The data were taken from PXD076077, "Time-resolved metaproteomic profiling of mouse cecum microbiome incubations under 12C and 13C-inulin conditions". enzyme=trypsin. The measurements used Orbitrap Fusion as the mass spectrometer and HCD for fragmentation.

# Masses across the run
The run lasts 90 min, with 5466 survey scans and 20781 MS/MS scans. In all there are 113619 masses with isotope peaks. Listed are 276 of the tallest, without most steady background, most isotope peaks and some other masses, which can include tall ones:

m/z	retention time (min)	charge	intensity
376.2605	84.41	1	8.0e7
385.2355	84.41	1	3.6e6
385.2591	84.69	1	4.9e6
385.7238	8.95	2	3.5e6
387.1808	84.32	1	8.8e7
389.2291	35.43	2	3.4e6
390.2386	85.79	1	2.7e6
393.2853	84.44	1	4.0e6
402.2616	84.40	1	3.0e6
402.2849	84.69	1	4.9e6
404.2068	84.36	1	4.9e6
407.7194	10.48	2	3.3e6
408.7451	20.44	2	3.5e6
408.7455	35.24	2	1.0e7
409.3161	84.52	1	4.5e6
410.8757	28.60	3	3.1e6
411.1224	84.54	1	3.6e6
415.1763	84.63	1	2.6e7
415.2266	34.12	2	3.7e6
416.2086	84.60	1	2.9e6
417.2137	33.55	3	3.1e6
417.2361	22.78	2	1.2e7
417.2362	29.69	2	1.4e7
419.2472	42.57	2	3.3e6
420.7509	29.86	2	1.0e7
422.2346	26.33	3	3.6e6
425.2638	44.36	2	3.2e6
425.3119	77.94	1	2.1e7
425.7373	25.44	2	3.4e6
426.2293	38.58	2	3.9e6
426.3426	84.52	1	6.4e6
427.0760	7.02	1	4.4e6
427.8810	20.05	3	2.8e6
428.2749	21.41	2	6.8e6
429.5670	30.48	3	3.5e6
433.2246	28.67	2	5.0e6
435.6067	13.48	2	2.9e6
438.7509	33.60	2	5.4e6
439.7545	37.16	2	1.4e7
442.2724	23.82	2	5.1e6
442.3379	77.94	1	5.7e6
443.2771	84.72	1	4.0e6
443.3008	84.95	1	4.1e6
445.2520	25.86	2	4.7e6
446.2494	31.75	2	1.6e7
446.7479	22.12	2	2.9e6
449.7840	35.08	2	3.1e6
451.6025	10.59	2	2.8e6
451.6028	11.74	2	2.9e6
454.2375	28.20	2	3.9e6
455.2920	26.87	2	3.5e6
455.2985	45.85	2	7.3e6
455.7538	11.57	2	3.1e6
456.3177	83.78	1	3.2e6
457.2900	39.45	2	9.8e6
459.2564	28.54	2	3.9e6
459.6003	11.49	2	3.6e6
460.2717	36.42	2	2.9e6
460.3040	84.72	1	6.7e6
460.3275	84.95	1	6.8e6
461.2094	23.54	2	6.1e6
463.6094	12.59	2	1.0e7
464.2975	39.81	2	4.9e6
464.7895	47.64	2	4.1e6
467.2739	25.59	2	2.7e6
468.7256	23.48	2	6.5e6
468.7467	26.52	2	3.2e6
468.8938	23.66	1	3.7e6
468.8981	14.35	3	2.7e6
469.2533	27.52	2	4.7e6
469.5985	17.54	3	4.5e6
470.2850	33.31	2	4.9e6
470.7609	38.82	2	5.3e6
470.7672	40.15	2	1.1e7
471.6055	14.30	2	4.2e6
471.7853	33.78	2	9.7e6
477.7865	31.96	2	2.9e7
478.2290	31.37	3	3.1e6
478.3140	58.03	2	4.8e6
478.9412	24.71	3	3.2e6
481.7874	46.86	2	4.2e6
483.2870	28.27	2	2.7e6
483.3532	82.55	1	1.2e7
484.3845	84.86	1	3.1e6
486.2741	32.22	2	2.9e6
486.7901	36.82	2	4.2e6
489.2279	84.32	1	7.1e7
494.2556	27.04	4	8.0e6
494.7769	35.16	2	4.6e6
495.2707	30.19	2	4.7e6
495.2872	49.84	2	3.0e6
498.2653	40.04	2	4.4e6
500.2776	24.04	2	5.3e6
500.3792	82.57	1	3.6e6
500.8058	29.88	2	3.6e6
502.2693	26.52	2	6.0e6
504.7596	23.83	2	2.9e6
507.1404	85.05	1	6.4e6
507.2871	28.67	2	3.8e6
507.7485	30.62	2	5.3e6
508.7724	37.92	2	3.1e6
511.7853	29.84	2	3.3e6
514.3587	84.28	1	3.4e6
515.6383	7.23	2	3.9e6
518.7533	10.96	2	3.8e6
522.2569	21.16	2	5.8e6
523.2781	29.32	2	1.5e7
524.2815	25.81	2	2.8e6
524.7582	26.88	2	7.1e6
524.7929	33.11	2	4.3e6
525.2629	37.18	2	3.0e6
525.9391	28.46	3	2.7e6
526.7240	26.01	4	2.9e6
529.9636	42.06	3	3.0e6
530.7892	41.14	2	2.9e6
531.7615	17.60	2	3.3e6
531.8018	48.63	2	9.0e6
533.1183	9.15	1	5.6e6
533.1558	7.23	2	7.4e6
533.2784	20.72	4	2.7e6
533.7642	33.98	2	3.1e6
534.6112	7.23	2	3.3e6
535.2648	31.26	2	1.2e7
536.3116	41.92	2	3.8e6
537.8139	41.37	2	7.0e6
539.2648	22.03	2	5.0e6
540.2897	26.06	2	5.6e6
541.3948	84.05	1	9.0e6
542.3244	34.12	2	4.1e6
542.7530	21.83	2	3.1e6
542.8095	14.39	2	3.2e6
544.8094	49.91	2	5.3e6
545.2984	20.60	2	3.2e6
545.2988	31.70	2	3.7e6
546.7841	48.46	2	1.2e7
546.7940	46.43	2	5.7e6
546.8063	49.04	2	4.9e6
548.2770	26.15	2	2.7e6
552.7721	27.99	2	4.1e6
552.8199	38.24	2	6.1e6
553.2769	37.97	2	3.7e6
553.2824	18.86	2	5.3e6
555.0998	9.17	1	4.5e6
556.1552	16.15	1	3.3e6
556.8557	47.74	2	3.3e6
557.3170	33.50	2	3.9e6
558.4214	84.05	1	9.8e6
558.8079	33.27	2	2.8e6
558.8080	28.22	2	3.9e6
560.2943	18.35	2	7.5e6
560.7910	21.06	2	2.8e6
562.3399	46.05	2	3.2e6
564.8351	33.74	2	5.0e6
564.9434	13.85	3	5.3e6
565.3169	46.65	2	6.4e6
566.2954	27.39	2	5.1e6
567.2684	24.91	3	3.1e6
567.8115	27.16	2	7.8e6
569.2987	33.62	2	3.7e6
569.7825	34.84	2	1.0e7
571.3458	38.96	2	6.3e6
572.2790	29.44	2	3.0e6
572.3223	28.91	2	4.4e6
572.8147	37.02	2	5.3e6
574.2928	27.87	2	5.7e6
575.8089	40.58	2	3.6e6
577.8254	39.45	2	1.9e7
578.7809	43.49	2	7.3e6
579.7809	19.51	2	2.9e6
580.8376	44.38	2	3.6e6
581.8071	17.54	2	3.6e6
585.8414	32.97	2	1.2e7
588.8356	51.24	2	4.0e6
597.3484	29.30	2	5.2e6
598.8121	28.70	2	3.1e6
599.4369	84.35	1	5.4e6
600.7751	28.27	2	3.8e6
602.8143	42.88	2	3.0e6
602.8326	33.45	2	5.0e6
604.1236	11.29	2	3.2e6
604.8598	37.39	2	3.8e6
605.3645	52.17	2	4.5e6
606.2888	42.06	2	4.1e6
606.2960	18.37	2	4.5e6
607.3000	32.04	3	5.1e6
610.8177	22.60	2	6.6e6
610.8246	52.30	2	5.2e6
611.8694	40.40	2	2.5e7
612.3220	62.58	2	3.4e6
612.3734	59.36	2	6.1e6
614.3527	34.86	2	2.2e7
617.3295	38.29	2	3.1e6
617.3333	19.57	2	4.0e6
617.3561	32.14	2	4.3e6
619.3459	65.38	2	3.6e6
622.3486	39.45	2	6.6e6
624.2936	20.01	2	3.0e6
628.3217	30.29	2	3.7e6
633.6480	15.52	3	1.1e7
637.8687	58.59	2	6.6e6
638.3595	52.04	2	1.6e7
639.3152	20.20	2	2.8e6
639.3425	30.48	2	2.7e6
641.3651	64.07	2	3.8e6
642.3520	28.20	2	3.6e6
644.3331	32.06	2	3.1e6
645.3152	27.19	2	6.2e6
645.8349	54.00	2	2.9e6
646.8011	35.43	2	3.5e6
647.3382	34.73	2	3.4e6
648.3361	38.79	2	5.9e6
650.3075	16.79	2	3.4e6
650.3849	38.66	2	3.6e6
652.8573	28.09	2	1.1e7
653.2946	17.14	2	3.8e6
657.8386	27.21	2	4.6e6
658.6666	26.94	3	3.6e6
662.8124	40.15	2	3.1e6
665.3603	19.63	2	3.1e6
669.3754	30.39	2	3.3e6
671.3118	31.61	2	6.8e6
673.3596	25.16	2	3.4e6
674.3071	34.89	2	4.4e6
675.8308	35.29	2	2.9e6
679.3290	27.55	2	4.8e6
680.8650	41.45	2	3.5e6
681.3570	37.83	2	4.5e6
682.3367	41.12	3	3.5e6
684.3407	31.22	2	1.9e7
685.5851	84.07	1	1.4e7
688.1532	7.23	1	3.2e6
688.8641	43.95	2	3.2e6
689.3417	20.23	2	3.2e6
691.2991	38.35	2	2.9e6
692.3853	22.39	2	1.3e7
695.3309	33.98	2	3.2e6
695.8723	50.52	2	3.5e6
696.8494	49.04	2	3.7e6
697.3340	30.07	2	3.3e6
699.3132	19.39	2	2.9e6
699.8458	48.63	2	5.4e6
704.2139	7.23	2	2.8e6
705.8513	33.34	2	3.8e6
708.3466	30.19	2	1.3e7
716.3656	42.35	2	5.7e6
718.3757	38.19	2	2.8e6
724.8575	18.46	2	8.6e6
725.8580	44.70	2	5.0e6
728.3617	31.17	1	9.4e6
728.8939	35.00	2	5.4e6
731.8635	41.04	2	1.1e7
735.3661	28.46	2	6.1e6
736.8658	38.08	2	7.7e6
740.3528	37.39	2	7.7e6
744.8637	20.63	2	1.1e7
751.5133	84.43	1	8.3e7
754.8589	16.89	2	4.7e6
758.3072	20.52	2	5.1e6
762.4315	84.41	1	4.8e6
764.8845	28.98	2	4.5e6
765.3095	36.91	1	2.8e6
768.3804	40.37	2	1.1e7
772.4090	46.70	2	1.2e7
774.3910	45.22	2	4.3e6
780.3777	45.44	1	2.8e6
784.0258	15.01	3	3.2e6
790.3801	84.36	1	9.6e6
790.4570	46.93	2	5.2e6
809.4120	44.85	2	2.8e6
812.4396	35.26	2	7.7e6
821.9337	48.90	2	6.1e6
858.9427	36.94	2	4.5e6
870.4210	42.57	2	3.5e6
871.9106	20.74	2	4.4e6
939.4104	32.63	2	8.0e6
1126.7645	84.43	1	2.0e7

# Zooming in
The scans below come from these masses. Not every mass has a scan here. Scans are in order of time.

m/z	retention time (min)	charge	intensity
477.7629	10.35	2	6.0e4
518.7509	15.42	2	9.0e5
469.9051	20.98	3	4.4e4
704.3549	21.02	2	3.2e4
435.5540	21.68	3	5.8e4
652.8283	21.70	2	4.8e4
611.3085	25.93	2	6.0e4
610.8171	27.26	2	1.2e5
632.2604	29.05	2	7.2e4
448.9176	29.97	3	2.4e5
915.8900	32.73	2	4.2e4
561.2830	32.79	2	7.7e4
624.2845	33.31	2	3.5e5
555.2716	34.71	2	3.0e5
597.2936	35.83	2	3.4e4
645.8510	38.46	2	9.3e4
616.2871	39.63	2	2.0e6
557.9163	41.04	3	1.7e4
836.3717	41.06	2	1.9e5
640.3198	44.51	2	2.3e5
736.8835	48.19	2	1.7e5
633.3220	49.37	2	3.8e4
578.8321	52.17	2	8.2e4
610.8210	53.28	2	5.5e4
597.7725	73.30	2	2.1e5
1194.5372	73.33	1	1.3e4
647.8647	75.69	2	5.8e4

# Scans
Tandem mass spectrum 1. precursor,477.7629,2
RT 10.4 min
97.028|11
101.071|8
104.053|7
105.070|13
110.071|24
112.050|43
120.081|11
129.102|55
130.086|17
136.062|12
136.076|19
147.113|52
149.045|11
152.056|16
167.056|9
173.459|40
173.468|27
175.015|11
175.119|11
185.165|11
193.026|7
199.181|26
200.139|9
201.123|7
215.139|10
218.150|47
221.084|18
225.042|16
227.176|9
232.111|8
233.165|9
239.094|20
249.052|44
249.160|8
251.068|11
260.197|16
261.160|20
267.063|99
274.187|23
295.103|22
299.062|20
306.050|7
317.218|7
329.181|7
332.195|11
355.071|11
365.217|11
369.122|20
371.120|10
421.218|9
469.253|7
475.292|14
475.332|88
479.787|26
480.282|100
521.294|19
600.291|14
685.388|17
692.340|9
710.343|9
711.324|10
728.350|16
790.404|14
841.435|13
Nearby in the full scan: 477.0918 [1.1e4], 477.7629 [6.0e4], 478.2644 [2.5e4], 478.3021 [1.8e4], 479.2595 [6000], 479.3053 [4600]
Possible peptides:
#1 ILQMHANK (confidence 0.50)
#2 LLQMHANK (confidence 0.50)
Annotation, taking the likeliest candidate: 147.113 (y1) | 261.160 (y2) | 332.195 (y3) | 469.253 (y4) | 600.291 (y5) | 728.350 (y6) | 841.435 (y7) | 421.218 (y7^2+) | 227.176 (b2) | 129.102 (y1-H2O) | 130.086 (y1-NH3) | 711.324 (y6-NH3) | 790.404 (b7-H2O) | 199.181 (a2) | 101.071 (imm Q) | 104.053 (imm M) | 110.071 (imm H)

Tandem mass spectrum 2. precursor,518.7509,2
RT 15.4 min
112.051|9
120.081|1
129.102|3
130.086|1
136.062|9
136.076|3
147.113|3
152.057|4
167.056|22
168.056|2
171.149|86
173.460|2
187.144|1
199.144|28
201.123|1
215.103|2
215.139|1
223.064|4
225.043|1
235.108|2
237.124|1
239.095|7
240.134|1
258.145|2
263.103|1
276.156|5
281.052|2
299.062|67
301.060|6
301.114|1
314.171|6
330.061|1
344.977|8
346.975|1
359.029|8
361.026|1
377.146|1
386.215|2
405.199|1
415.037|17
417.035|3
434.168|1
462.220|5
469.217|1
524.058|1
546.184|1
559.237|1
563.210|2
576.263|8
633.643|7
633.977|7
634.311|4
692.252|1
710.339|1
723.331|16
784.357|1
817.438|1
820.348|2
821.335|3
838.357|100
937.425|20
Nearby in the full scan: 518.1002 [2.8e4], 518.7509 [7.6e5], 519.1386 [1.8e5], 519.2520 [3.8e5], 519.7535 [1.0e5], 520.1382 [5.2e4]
Possible peptides: not identified

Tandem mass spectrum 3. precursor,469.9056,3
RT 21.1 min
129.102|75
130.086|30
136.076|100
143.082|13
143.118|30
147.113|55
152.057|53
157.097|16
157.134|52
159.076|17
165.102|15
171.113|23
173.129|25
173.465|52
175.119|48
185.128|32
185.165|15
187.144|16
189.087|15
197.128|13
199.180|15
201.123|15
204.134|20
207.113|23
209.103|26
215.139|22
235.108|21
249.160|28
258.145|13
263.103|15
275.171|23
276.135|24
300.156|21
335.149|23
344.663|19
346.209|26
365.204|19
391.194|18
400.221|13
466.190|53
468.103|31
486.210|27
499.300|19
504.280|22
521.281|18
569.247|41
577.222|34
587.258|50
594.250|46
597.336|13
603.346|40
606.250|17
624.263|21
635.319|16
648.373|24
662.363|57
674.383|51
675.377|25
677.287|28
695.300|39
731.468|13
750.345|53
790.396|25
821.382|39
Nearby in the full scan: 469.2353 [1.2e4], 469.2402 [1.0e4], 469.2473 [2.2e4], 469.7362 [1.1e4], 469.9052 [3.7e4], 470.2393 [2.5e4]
Possible peptides:
#1 HAYNTFAGTVAAGK (confidence 0.99)
Annotation: 147.113 (y1) | 204.134 (y2) | 275.171 (y3) | 346.209 (y4) | 603.346 (y7) | 674.383 (y8) | 209.103 (b2) | 486.210 (b4) | 587.258 (b5) | 129.102 (y1-H2O) | 130.086 (y1-NH3) | 258.145 (y3-NH3) | 569.247 (b5-H2O) | 276.135 (internal FAG) | 136.076 (imm Y)

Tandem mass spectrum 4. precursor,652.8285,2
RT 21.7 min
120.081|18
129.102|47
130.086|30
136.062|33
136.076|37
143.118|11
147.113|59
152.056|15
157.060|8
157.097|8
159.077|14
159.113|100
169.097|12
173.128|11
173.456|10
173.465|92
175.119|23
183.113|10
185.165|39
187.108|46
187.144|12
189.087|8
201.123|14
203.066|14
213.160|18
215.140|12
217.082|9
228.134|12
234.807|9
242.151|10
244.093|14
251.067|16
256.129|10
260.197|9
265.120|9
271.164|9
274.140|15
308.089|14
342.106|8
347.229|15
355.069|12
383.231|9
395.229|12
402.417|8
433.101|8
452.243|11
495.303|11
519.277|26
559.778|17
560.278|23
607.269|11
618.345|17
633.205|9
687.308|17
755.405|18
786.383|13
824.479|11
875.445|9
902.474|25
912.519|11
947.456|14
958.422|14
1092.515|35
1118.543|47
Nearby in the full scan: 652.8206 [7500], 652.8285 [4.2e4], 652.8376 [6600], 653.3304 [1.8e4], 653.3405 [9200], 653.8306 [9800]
Possible peptides:
#1 SVSEFHVGDTVK (confidence 0.99)
Annotation: 147.113 (y1) | 347.229 (y3) | 519.277 (y5) | 618.345 (y6) | 755.405 (y7) | 902.474 (y8) | 1118.543 (y10) | 559.778 (y10^2+) | 187.108 (b2) | 274.140 (b3) | 687.308 (b6) | 786.383 (b7) | 958.422 (b9) | 129.102 (y1-H2O) | 130.086 (y1-NH3) | 169.097 (b2-H2O) | 256.129 (b3-H2O) | 159.113 (a2) | 120.081 (imm F) | 560.278 (y10^2+ isotope)

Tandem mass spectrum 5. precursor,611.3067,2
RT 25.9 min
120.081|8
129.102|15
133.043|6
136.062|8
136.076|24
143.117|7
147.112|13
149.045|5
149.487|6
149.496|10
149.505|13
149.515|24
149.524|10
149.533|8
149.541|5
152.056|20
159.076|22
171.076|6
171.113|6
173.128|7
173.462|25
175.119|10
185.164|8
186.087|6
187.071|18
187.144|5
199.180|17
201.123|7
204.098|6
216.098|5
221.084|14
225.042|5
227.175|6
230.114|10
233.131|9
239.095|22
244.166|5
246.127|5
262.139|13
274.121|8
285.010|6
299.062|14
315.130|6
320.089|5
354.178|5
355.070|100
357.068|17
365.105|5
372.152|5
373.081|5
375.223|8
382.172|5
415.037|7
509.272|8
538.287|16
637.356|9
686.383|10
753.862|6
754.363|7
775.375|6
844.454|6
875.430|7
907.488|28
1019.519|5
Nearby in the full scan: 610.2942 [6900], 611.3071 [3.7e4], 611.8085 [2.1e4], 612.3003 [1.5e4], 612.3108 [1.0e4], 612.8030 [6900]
Possible peptides:
#1 DAQGNVVYLDK (confidence 0.99)
Annotation: 147.112 (y1) | 262.139 (y2) | 375.223 (y3) | 538.287 (y4) | 637.356 (y5) | 907.488 (y8) | 187.071 (b2) | 315.130 (b3) | 372.152 (b4) | 129.102 (y1-H2O) | 509.272 (y9-H2O^2+) | 159.076 (a2) | 136.076 (imm Y)

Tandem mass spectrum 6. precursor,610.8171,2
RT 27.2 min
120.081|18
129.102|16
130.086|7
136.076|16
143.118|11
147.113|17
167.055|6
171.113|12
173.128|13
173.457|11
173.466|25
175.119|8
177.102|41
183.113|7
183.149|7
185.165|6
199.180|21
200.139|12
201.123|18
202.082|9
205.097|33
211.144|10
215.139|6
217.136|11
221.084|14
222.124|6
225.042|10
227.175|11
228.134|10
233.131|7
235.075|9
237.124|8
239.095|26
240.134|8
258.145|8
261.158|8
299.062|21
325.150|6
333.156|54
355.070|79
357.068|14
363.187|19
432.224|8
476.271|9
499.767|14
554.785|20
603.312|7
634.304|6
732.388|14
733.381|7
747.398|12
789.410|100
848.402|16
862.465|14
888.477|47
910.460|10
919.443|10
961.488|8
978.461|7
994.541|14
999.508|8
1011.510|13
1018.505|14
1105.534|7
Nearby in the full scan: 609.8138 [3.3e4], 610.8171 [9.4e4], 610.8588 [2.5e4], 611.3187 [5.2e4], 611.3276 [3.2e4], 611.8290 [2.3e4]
Possible peptides:
#1 LSGLDVTEGEAK as its M+2 isotope (confidence 0.45)
#2 ISGLDVTEGEAK as its M+2 isotope (confidence 0.45)
Annotation, taking the likeliest candidate: 147.113 (y1) | 634.304 (y6) | 848.402 (y8) | 961.488 (y9) | 1018.505 (y10) | 1105.534 (y11) | 201.123 (b2) | 258.145 (b3) | 129.102 (y1-H2O) | 130.086 (y1-NH3) | 200.139 (y2-H2O) | 183.113 (b2-H2O) | 240.134 (b3-H2O) | 173.128 (a2)

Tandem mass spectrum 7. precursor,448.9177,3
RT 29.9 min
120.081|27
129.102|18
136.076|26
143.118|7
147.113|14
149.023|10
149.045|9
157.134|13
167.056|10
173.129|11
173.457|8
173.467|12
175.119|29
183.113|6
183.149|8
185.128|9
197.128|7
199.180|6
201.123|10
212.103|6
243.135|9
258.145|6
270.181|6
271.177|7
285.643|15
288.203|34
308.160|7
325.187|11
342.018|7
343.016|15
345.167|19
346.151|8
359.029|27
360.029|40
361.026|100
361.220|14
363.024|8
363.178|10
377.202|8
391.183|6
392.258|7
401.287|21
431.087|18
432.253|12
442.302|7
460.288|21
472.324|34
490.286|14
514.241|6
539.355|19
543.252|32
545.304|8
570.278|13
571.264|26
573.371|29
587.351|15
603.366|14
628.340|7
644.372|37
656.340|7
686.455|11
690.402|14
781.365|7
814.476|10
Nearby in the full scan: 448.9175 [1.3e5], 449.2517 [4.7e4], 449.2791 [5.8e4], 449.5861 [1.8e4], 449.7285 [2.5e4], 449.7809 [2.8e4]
Possible peptides:
#1 QPHPAGLGDAILR (confidence 0.99)
Annotation: 175.119 (y1) | 288.203 (y2) | 401.287 (y3) | 472.324 (y4) | 587.351 (y5) | 644.372 (y6) | 814.476 (y8) | 363.178 (b3) | 271.177 (y2-NH3) | 345.167 (b3-H2O) | 346.151 (b3-NH3) | 514.241 (b5-NH3) | 570.278 (b6-H2O) | 571.264 (b6-NH3) | 285.643 (b6-H2O^2+)

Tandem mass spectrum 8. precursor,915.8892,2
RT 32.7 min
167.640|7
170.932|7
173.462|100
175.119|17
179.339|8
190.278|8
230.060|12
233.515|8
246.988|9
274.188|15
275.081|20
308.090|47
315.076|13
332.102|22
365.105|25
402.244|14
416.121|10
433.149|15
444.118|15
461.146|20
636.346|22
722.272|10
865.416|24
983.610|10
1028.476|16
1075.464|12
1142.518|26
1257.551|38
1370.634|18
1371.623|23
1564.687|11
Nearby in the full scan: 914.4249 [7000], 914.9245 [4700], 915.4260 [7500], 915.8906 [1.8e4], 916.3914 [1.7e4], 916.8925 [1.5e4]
Possible peptides:
#1 C(cam)NGEIDNYNDAYQVR (confidence 0.99)
Annotation: 175.119 (y1) | 274.188 (y2) | 402.244 (y3) | 636.346 (y5) | 865.416 (y7) | 1028.476 (y8) | 1142.518 (y9) | 1257.551 (y10) | 1370.634 (y11) | 275.081 (b2) | 332.102 (b3) | 461.146 (b4) | 315.076 (b3-NH3) | 444.118 (b4-NH3) | 433.149 (a4)

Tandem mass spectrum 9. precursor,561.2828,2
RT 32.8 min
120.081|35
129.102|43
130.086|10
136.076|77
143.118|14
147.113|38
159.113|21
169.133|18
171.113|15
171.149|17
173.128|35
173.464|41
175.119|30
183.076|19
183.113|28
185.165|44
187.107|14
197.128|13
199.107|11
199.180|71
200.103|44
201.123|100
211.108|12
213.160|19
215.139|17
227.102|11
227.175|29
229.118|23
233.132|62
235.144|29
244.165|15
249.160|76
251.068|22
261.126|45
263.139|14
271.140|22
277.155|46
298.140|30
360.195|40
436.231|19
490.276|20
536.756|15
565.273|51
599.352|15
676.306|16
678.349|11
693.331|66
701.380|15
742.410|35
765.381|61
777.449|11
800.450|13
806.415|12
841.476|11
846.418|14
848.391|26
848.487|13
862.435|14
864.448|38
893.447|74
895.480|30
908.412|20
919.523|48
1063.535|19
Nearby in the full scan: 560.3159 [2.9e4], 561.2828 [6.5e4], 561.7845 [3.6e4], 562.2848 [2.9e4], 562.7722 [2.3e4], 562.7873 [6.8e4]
Possible peptides:
#1 EVSLQEFNR (confidence 0.95)
Annotation: 175.119 (y1) | 436.231 (y3) | 565.273 (y4) | 693.331 (y5) | 806.415 (y6) | 893.447 (y7) | 229.118 (b2) | 676.306 (y5-NH3) | 211.108 (b2-H2O) | 298.140 (b3-H2O) | 201.123 (a2) | 120.081 (imm F)

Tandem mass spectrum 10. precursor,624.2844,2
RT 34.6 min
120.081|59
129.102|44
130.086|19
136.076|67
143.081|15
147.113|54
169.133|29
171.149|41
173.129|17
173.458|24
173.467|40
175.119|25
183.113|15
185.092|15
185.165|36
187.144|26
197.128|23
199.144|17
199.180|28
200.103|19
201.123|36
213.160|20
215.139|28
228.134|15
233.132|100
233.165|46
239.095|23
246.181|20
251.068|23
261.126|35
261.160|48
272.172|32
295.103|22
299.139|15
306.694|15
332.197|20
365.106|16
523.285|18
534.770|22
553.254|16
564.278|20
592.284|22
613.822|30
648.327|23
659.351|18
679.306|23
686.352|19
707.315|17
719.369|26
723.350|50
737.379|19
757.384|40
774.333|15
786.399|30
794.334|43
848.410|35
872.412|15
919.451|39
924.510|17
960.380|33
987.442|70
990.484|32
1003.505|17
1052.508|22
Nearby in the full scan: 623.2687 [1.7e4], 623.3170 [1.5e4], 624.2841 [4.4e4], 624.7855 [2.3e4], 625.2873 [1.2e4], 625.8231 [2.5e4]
Possible peptides:
#1 M(ox)LDDAYNYVK (confidence 0.99)
Annotation: 147.113 (y1) | 246.181 (y2) | 523.285 (y4) | 686.352 (y5) | 757.384 (y6) | 872.412 (y7) | 987.442 (y8) | 261.126 (b2) | 129.102 (y1-H2O) | 130.086 (y1-NH3) | 197.128 (b2-CH4SO) | 233.132 (a2) | 592.284 (parent-CH4SO^2+) | 136.076 (imm Y)

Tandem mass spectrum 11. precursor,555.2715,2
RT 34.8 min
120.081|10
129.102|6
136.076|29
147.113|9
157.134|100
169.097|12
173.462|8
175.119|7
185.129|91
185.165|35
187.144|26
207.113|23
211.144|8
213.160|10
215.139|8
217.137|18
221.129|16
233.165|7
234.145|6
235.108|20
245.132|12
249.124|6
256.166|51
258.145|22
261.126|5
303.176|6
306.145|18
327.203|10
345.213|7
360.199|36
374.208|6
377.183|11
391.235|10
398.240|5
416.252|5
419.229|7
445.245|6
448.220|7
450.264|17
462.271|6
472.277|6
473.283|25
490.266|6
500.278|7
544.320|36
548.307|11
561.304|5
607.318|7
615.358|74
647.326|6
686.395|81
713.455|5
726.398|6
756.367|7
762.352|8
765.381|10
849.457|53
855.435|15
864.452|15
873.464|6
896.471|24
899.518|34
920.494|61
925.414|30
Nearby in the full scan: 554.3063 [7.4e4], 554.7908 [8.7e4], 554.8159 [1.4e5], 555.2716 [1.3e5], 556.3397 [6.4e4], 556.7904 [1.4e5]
Possible peptides:
#1 AIYDELEEK (confidence 0.98)
Annotation: 147.113 (y1) | 647.326 (y5) | 762.352 (y6) | 925.414 (y7) | 185.129 (b2) | 129.102 (y1-H2O) | 258.145 (y2-H2O) | 157.134 (a2) | 136.076 (imm Y)

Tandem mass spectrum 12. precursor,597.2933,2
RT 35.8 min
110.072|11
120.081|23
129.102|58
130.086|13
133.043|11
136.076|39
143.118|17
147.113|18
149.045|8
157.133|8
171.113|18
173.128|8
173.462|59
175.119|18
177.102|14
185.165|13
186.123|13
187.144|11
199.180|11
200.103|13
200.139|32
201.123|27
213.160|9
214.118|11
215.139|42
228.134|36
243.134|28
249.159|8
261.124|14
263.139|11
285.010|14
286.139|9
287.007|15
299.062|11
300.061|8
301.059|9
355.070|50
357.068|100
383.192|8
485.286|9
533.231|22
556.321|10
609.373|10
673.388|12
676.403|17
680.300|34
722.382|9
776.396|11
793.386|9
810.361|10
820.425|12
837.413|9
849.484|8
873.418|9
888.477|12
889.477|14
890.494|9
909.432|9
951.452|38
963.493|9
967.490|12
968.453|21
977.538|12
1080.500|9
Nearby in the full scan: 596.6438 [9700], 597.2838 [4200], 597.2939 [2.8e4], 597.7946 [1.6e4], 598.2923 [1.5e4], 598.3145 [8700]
Possible peptides:
#1 IEGTLFGN(deam)GER (confidence 0.90)
Annotation: 175.119 (y1) | 533.231 (y5) | 680.300 (y6) | 793.386 (y7) | 951.452 (y9) | 1080.500 (y10) | 243.134 (b2) | 383.192 (b4-H2O) | 215.139 (a2) | 120.081 (imm F)

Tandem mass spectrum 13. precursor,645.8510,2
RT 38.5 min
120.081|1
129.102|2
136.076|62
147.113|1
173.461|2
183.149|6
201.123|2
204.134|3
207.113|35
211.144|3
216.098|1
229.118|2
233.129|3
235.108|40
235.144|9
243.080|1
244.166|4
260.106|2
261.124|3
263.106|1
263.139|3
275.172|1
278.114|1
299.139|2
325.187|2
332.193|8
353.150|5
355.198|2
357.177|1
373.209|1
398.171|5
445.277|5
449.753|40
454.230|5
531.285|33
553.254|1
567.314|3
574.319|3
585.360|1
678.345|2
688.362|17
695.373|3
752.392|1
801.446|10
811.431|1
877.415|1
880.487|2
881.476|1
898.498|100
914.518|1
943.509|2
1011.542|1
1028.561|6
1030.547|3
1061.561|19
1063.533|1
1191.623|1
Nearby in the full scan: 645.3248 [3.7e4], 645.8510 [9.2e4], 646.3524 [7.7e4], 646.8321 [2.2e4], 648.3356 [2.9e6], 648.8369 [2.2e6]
Possible peptides:
#1 VYNTDILVEPK (confidence 0.99)
Annotation: 147.113 (y1) | 244.166 (y2) | 373.209 (y3) | 585.360 (y5) | 914.518 (y8) | 1028.561 (y9) | 1191.623 (y10) | 263.139 (b2) | 129.102 (y1-H2O) | 355.198 (y3-H2O) | 1011.542 (y9-NH3) | 235.144 (a2) | 136.076 (imm Y)

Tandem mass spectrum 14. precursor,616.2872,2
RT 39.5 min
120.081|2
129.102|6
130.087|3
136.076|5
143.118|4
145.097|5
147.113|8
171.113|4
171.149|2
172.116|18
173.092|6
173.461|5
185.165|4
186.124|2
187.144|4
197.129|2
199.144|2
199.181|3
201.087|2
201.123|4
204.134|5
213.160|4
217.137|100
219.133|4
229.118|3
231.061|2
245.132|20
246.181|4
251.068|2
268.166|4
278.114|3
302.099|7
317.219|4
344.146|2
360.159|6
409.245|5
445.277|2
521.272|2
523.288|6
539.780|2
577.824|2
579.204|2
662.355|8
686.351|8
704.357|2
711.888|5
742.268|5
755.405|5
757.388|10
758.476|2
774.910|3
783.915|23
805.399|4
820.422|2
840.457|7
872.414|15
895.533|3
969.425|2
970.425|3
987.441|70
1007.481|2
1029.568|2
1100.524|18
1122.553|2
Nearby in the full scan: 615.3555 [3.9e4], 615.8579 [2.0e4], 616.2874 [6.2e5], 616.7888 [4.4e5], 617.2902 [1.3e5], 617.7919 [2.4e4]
Against scan 10, the neutral mass is about 15.99 Da lighter. Recurring here: scan 10's y1, y2, y4, y5, y6, y7 and y8. Shifted by that mass: that scan's b2 to 245.132.
Possible peptides:
#1 MLDDAYNYVK (confidence 0.99)
Annotation: 147.113 (y1) | 246.181 (y2) | 409.245 (y3) | 523.288 (y4) | 686.351 (y5) | 757.388 (y6) | 872.414 (y7) | 987.441 (y8) | 1100.524 (y9) | 245.132 (b2) | 360.159 (b3) | 129.102 (y1-H2O) | 130.087 (y1-NH3) | 969.425 (y8-H2O) | 217.137 (a2) | 201.123 (internal LD-CO) | 229.118 (internal LD) | 231.061 (internal DD) | 278.114 (internal YN) | 302.099 (internal DDA) | 344.146 (internal LDD) | 136.076 (imm Y)

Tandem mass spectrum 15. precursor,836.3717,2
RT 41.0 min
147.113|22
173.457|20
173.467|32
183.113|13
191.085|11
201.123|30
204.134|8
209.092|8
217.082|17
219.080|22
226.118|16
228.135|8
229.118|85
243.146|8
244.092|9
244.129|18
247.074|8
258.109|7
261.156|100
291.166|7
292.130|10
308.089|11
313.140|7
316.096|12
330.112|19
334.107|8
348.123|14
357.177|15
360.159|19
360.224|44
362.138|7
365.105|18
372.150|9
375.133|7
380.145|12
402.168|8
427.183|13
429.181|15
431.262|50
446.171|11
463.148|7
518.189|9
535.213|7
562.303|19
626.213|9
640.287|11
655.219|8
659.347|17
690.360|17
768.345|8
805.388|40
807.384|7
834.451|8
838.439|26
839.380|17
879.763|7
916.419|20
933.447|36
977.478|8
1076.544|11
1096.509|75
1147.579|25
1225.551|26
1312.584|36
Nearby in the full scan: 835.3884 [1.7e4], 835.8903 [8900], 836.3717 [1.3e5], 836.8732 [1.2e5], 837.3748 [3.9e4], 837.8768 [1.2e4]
Possible peptides:
#1 LDMSEYQDQMAVNK (confidence 0.99)
Annotation: 147.113 (y1) | 261.156 (y2) | 360.224 (y3) | 431.262 (y4) | 562.303 (y5) | 690.360 (y6) | 805.388 (y7) | 933.447 (y8) | 1096.509 (y9) | 1225.551 (y10) | 1312.584 (y11) | 229.118 (b2) | 360.159 (b3) | 243.146 (y2-H2O) | 244.129 (y2-NH3) | 916.419 (y8-NH3) | 429.181 (b4-H2O) | 201.123 (a2) | 191.085 (internal MS-CO) | 217.082 (internal SE) | 219.080 (internal MS) | 244.092 (internal QD) | 247.074 (internal DM) | 292.130 (internal YQ) | 316.096 (internal DMS-H2O) | 330.112 (internal MSE-H2O) | 334.107 (internal DMS) | 348.123 (internal MSE) | 372.150 (internal QDQ) | 375.133 (internal DQM) | 380.145 (internal SEY) | 446.171 (internal DQMA) | 463.148 (internal DMSE) | 535.213 (internal YQDQ)

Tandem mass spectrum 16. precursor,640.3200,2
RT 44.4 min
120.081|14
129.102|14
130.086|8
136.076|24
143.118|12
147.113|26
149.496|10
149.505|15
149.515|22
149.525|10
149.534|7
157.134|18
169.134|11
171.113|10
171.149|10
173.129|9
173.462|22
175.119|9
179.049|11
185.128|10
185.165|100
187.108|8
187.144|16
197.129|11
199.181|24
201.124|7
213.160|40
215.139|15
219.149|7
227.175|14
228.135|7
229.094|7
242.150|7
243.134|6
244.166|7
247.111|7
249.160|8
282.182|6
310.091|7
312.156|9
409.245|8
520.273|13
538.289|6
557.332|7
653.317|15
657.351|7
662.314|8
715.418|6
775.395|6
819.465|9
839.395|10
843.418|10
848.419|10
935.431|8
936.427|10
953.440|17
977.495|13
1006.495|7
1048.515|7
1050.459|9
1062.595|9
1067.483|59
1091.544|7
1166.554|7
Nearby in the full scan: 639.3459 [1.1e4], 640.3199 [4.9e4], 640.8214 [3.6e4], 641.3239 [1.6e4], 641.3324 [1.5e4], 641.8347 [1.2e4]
Possible peptides:
#1 LVNNWDEYVK (confidence 0.99)
Annotation: 147.113 (y1) | 409.245 (y3) | 538.289 (y4) | 653.317 (y5) | 839.395 (y6) | 953.440 (y7) | 1067.483 (y8) | 1166.554 (y9) | 213.160 (b2) | 129.102 (y1-H2O) | 130.086 (y1-NH3) | 520.273 (y4-H2O) | 935.431 (y7-H2O) | 1050.459 (y8-NH3) | 185.165 (a2) | 229.094 (internal NN) | 136.076 (imm Y)

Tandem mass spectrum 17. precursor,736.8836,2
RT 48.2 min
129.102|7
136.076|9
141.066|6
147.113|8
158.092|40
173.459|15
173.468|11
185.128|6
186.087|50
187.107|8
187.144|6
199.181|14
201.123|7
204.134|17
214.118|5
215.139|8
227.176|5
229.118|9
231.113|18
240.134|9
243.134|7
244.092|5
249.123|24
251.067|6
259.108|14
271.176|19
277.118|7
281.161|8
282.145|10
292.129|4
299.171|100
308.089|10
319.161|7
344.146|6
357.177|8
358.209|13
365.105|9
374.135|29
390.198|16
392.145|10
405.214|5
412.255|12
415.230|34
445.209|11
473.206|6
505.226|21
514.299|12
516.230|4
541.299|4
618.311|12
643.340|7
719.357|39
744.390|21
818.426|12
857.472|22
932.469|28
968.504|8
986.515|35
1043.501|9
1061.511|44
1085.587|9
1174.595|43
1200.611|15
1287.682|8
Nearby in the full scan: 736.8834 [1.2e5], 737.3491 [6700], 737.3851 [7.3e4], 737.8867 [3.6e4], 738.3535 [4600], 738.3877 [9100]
Possible peptides:
#1 NALLENVTLDADGK (confidence 0.99)
Annotation: 147.113 (y1) | 204.134 (y2) | 319.161 (y3) | 390.198 (y4) | 505.226 (y5) | 618.311 (y6) | 719.357 (y7) | 818.426 (y8) | 932.469 (y9) | 1061.511 (y10) | 1174.595 (y11) | 1287.682 (y12) | 186.087 (b2) | 299.171 (b3) | 412.255 (b4) | 541.299 (b5) | 129.102 (y1-H2O) | 187.107 (y2-NH3) | 1043.501 (y10-H2O) | 281.161 (b3-H2O) | 282.145 (b3-NH3) | 158.092 (a2) | 271.176 (a3) | 185.128 (internal AL) | 187.144 (internal TL-CO) | 199.181 (internal LL-CO) | 201.123 (internal VT) | 214.118 (internal NV) | 215.139 (internal TL) | 227.176 (internal LL) | 229.118 (internal LD) | 243.134 (internal LE) | 244.092 (internal EN) | 357.177 (internal LEN)

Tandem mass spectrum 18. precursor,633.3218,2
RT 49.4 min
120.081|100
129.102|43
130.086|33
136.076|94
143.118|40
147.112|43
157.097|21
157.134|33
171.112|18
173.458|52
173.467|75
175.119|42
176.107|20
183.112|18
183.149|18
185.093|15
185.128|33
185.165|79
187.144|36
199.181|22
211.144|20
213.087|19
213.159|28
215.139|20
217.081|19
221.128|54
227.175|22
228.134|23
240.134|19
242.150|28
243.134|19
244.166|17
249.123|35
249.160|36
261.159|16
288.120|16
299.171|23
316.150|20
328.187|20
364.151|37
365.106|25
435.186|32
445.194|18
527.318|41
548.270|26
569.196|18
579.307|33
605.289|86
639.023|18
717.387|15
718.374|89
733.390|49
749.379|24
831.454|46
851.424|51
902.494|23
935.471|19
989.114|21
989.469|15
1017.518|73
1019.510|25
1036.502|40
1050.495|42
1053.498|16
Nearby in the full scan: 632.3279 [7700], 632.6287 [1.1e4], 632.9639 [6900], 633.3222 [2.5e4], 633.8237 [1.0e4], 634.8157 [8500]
Possible peptides:
#1 FTDALISEVDR (confidence 0.90)
Annotation: 175.119 (y1) | 605.289 (y5) | 718.374 (y6) | 831.454 (y7) | 902.494 (y8) | 1017.518 (y9) | 249.123 (b2) | 364.151 (b3) | 435.186 (b4) | 548.270 (b5) | 221.128 (a2) | 288.120 (internal TDA) | 316.150 (internal SEV) | 120.081 (imm F)

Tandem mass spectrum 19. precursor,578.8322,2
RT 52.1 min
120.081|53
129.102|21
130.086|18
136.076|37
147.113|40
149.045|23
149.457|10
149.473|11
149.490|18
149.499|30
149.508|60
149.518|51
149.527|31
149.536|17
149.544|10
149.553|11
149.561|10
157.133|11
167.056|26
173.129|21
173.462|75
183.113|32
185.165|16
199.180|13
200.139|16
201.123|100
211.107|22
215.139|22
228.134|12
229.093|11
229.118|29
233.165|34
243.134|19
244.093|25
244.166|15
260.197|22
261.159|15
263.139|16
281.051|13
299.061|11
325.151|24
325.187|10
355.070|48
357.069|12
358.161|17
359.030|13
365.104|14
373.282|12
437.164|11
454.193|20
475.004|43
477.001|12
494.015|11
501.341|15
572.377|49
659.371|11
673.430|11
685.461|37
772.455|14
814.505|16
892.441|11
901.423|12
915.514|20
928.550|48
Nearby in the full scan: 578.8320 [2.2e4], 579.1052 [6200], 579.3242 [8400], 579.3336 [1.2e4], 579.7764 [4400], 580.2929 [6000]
Possible peptides:
#1 EVNELAQILK (confidence 0.99)
Annotation: 147.113 (y1) | 260.197 (y2) | 373.282 (y3) | 501.341 (y4) | 572.377 (y5) | 685.461 (y6) | 814.505 (y7) | 928.550 (y8) | 229.118 (b2) | 129.102 (y1-H2O) | 130.086 (y1-NH3) | 211.107 (b2-H2O) | 325.151 (b3-H2O) | 454.193 (b4-H2O) | 201.123 (a2)

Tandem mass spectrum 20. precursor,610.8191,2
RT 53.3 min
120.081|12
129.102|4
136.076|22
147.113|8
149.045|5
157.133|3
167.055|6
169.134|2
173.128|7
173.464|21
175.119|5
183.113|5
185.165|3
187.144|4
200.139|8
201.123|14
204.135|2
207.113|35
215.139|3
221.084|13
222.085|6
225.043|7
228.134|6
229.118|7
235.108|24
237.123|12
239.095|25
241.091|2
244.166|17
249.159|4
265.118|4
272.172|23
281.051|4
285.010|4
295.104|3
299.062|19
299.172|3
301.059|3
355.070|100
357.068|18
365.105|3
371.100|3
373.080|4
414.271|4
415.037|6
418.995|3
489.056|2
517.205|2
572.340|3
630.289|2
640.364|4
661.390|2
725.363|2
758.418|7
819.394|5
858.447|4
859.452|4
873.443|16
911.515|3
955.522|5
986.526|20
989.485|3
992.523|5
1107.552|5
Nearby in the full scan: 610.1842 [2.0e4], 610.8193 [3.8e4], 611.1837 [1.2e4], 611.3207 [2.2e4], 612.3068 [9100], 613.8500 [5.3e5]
Possible peptides:
#1 AYIDWNTLPK (confidence 0.99)
Annotation: 147.113 (y1) | 244.166 (y2) | 572.340 (y5) | 758.418 (y6) | 873.443 (y7) | 986.526 (y8) | 235.108 (b2) | 129.102 (y1-H2O) | 207.113 (a2) | 517.205 (internal DWNT) | 136.076 (imm Y)

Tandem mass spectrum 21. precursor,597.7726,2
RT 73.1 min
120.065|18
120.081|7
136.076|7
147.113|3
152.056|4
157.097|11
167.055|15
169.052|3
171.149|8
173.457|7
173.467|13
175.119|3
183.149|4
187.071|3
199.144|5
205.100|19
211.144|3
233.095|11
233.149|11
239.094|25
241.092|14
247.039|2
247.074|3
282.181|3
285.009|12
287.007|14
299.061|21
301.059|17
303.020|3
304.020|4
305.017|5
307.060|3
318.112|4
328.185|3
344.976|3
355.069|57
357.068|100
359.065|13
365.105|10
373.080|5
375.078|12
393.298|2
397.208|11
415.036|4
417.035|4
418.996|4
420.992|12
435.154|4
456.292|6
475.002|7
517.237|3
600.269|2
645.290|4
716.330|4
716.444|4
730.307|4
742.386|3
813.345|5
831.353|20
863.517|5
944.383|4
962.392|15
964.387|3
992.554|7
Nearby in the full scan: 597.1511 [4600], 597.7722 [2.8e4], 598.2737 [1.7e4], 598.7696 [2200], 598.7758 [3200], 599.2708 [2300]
Possible peptides:
#1 TMSDPIADMLT (confidence 0.99)
Annotation: 120.065 (y1) | 233.149 (y2) | 233.095 (b2) | 435.154 (b4) | 645.290 (b6) | 716.330 (b7) | 831.353 (b8) | 962.392 (b9) | 742.386 (y7-H2O) | 813.345 (b8-H2O) | 944.383 (b9-H2O) | 205.100 (a2)

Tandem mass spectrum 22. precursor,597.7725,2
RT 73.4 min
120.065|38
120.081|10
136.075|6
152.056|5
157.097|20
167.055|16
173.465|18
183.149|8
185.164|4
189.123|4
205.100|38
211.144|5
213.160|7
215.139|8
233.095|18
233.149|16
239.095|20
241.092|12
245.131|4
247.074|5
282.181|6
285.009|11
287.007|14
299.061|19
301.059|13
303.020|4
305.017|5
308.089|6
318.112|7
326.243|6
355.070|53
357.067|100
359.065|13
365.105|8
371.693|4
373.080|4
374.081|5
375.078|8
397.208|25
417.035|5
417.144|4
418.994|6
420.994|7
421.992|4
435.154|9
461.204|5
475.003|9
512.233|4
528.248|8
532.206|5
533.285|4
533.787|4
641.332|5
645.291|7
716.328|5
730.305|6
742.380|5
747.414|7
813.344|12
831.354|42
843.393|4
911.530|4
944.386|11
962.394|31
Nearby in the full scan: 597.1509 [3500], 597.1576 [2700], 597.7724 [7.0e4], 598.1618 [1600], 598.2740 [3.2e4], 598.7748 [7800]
The same precursor as scan 21 and at about the same time. The peaks in common include scan 21's b2, b4, b6, b7, b8, b9, y1 and y2.
Possible peptides:
#1 TMSDPIADMLT (confidence 0.99)
Annotation: 120.065 (y1) | 233.149 (y2) | 233.095 (b2) | 435.154 (b4) | 532.206 (b5) | 645.291 (b6) | 716.328 (b7) | 831.354 (b8) | 962.394 (b9) | 215.139 (y2-H2O) | 461.204 (y4-H2O) | 742.380 (y7-H2O) | 417.144 (b4-H2O) | 813.344 (b8-H2O) | 944.386 (b9-H2O) | 205.100 (a2) | 282.181 (internal PIA) | 318.112 (internal ADM) | 397.208 (internal DPIA) | 528.248 (internal PIADM) | 641.332 (internal PIADML)

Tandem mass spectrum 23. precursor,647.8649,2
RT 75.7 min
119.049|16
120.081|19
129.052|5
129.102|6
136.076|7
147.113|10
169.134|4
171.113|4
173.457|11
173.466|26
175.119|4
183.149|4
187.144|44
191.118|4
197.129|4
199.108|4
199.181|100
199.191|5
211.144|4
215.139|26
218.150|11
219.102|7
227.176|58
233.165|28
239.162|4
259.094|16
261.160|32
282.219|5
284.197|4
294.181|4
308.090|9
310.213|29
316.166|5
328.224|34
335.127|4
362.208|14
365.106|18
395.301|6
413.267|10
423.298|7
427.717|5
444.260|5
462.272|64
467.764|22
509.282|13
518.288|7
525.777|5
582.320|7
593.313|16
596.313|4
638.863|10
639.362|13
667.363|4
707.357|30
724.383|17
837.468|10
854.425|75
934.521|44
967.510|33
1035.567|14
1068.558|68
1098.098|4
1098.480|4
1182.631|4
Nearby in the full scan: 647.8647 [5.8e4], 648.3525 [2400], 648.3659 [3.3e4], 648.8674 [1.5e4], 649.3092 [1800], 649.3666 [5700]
Possible peptides:
#1 LLTLFNMPFAK (confidence 0.99)
Annotation: 147.113 (y1) | 218.150 (y2) | 462.272 (y4) | 593.313 (y5) | 707.357 (y6) | 854.425 (y7) | 427.717 (y7^2+) | 967.510 (y8) | 1068.558 (y9) | 227.176 (b2) | 328.224 (b3) | 129.102 (y1-H2O) | 444.260 (y4-H2O) | 525.777 (y9-H2O^2+) | 582.320 (y10-H2O^2+) | 310.213 (b3-H2O) | 423.298 (b4-H2O) | 199.181 (a2) | 638.863 (parent-H2O^2+) | 187.144 (internal LT-CO) | 197.129 (internal LT-H2O) | 215.139 (internal LT) | 233.165 (internal LF-CO) | 261.160 (internal LF) | 316.166 (internal PFA) | 362.208 (internal TLF) | 120.081 (imm F) | 639.362 (parent-H2O^2+ isotope)

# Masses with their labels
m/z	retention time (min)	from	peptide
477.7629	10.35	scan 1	ILQMHANK (I or L uncertain)
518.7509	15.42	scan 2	not assigned
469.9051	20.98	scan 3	HAYNTFAGTVAAGK
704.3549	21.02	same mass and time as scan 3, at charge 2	HAYNTFAGTVAAGK
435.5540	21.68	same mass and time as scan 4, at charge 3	SVSEFHVGDTVK
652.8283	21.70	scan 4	SVSEFHVGDTVK
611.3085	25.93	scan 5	DAQGNVVYLDK
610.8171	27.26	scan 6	LSGLDVTEGEAK as its M+2 isotope (I or L uncertain)
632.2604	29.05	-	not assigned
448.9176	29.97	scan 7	QPHPAGLGDAILR
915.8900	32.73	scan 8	C(cam)NGEIDNYNDAYQVR
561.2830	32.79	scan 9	EVSLQEFNR
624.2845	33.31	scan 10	M(ox)LDDAYNYVK
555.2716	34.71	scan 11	AIYDELEEK
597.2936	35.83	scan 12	IEGTLFGN(deam)GER
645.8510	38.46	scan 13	VYNTDILVEPK
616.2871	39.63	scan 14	MLDDAYNYVK
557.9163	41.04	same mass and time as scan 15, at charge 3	LDMSEYQDQMAVNK
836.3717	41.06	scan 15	LDMSEYQDQMAVNK
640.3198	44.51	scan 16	LVNNWDEYVK
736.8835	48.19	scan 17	NALLENVTLDADGK
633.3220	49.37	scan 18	FTDALISEVDR
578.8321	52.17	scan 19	EVNELAQILK
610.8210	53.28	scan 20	AYIDWNTLPK
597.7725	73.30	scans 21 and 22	TMSDPIADMLT
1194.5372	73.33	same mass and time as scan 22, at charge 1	TMSDPIADMLT
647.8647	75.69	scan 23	LLTLFNMPFAK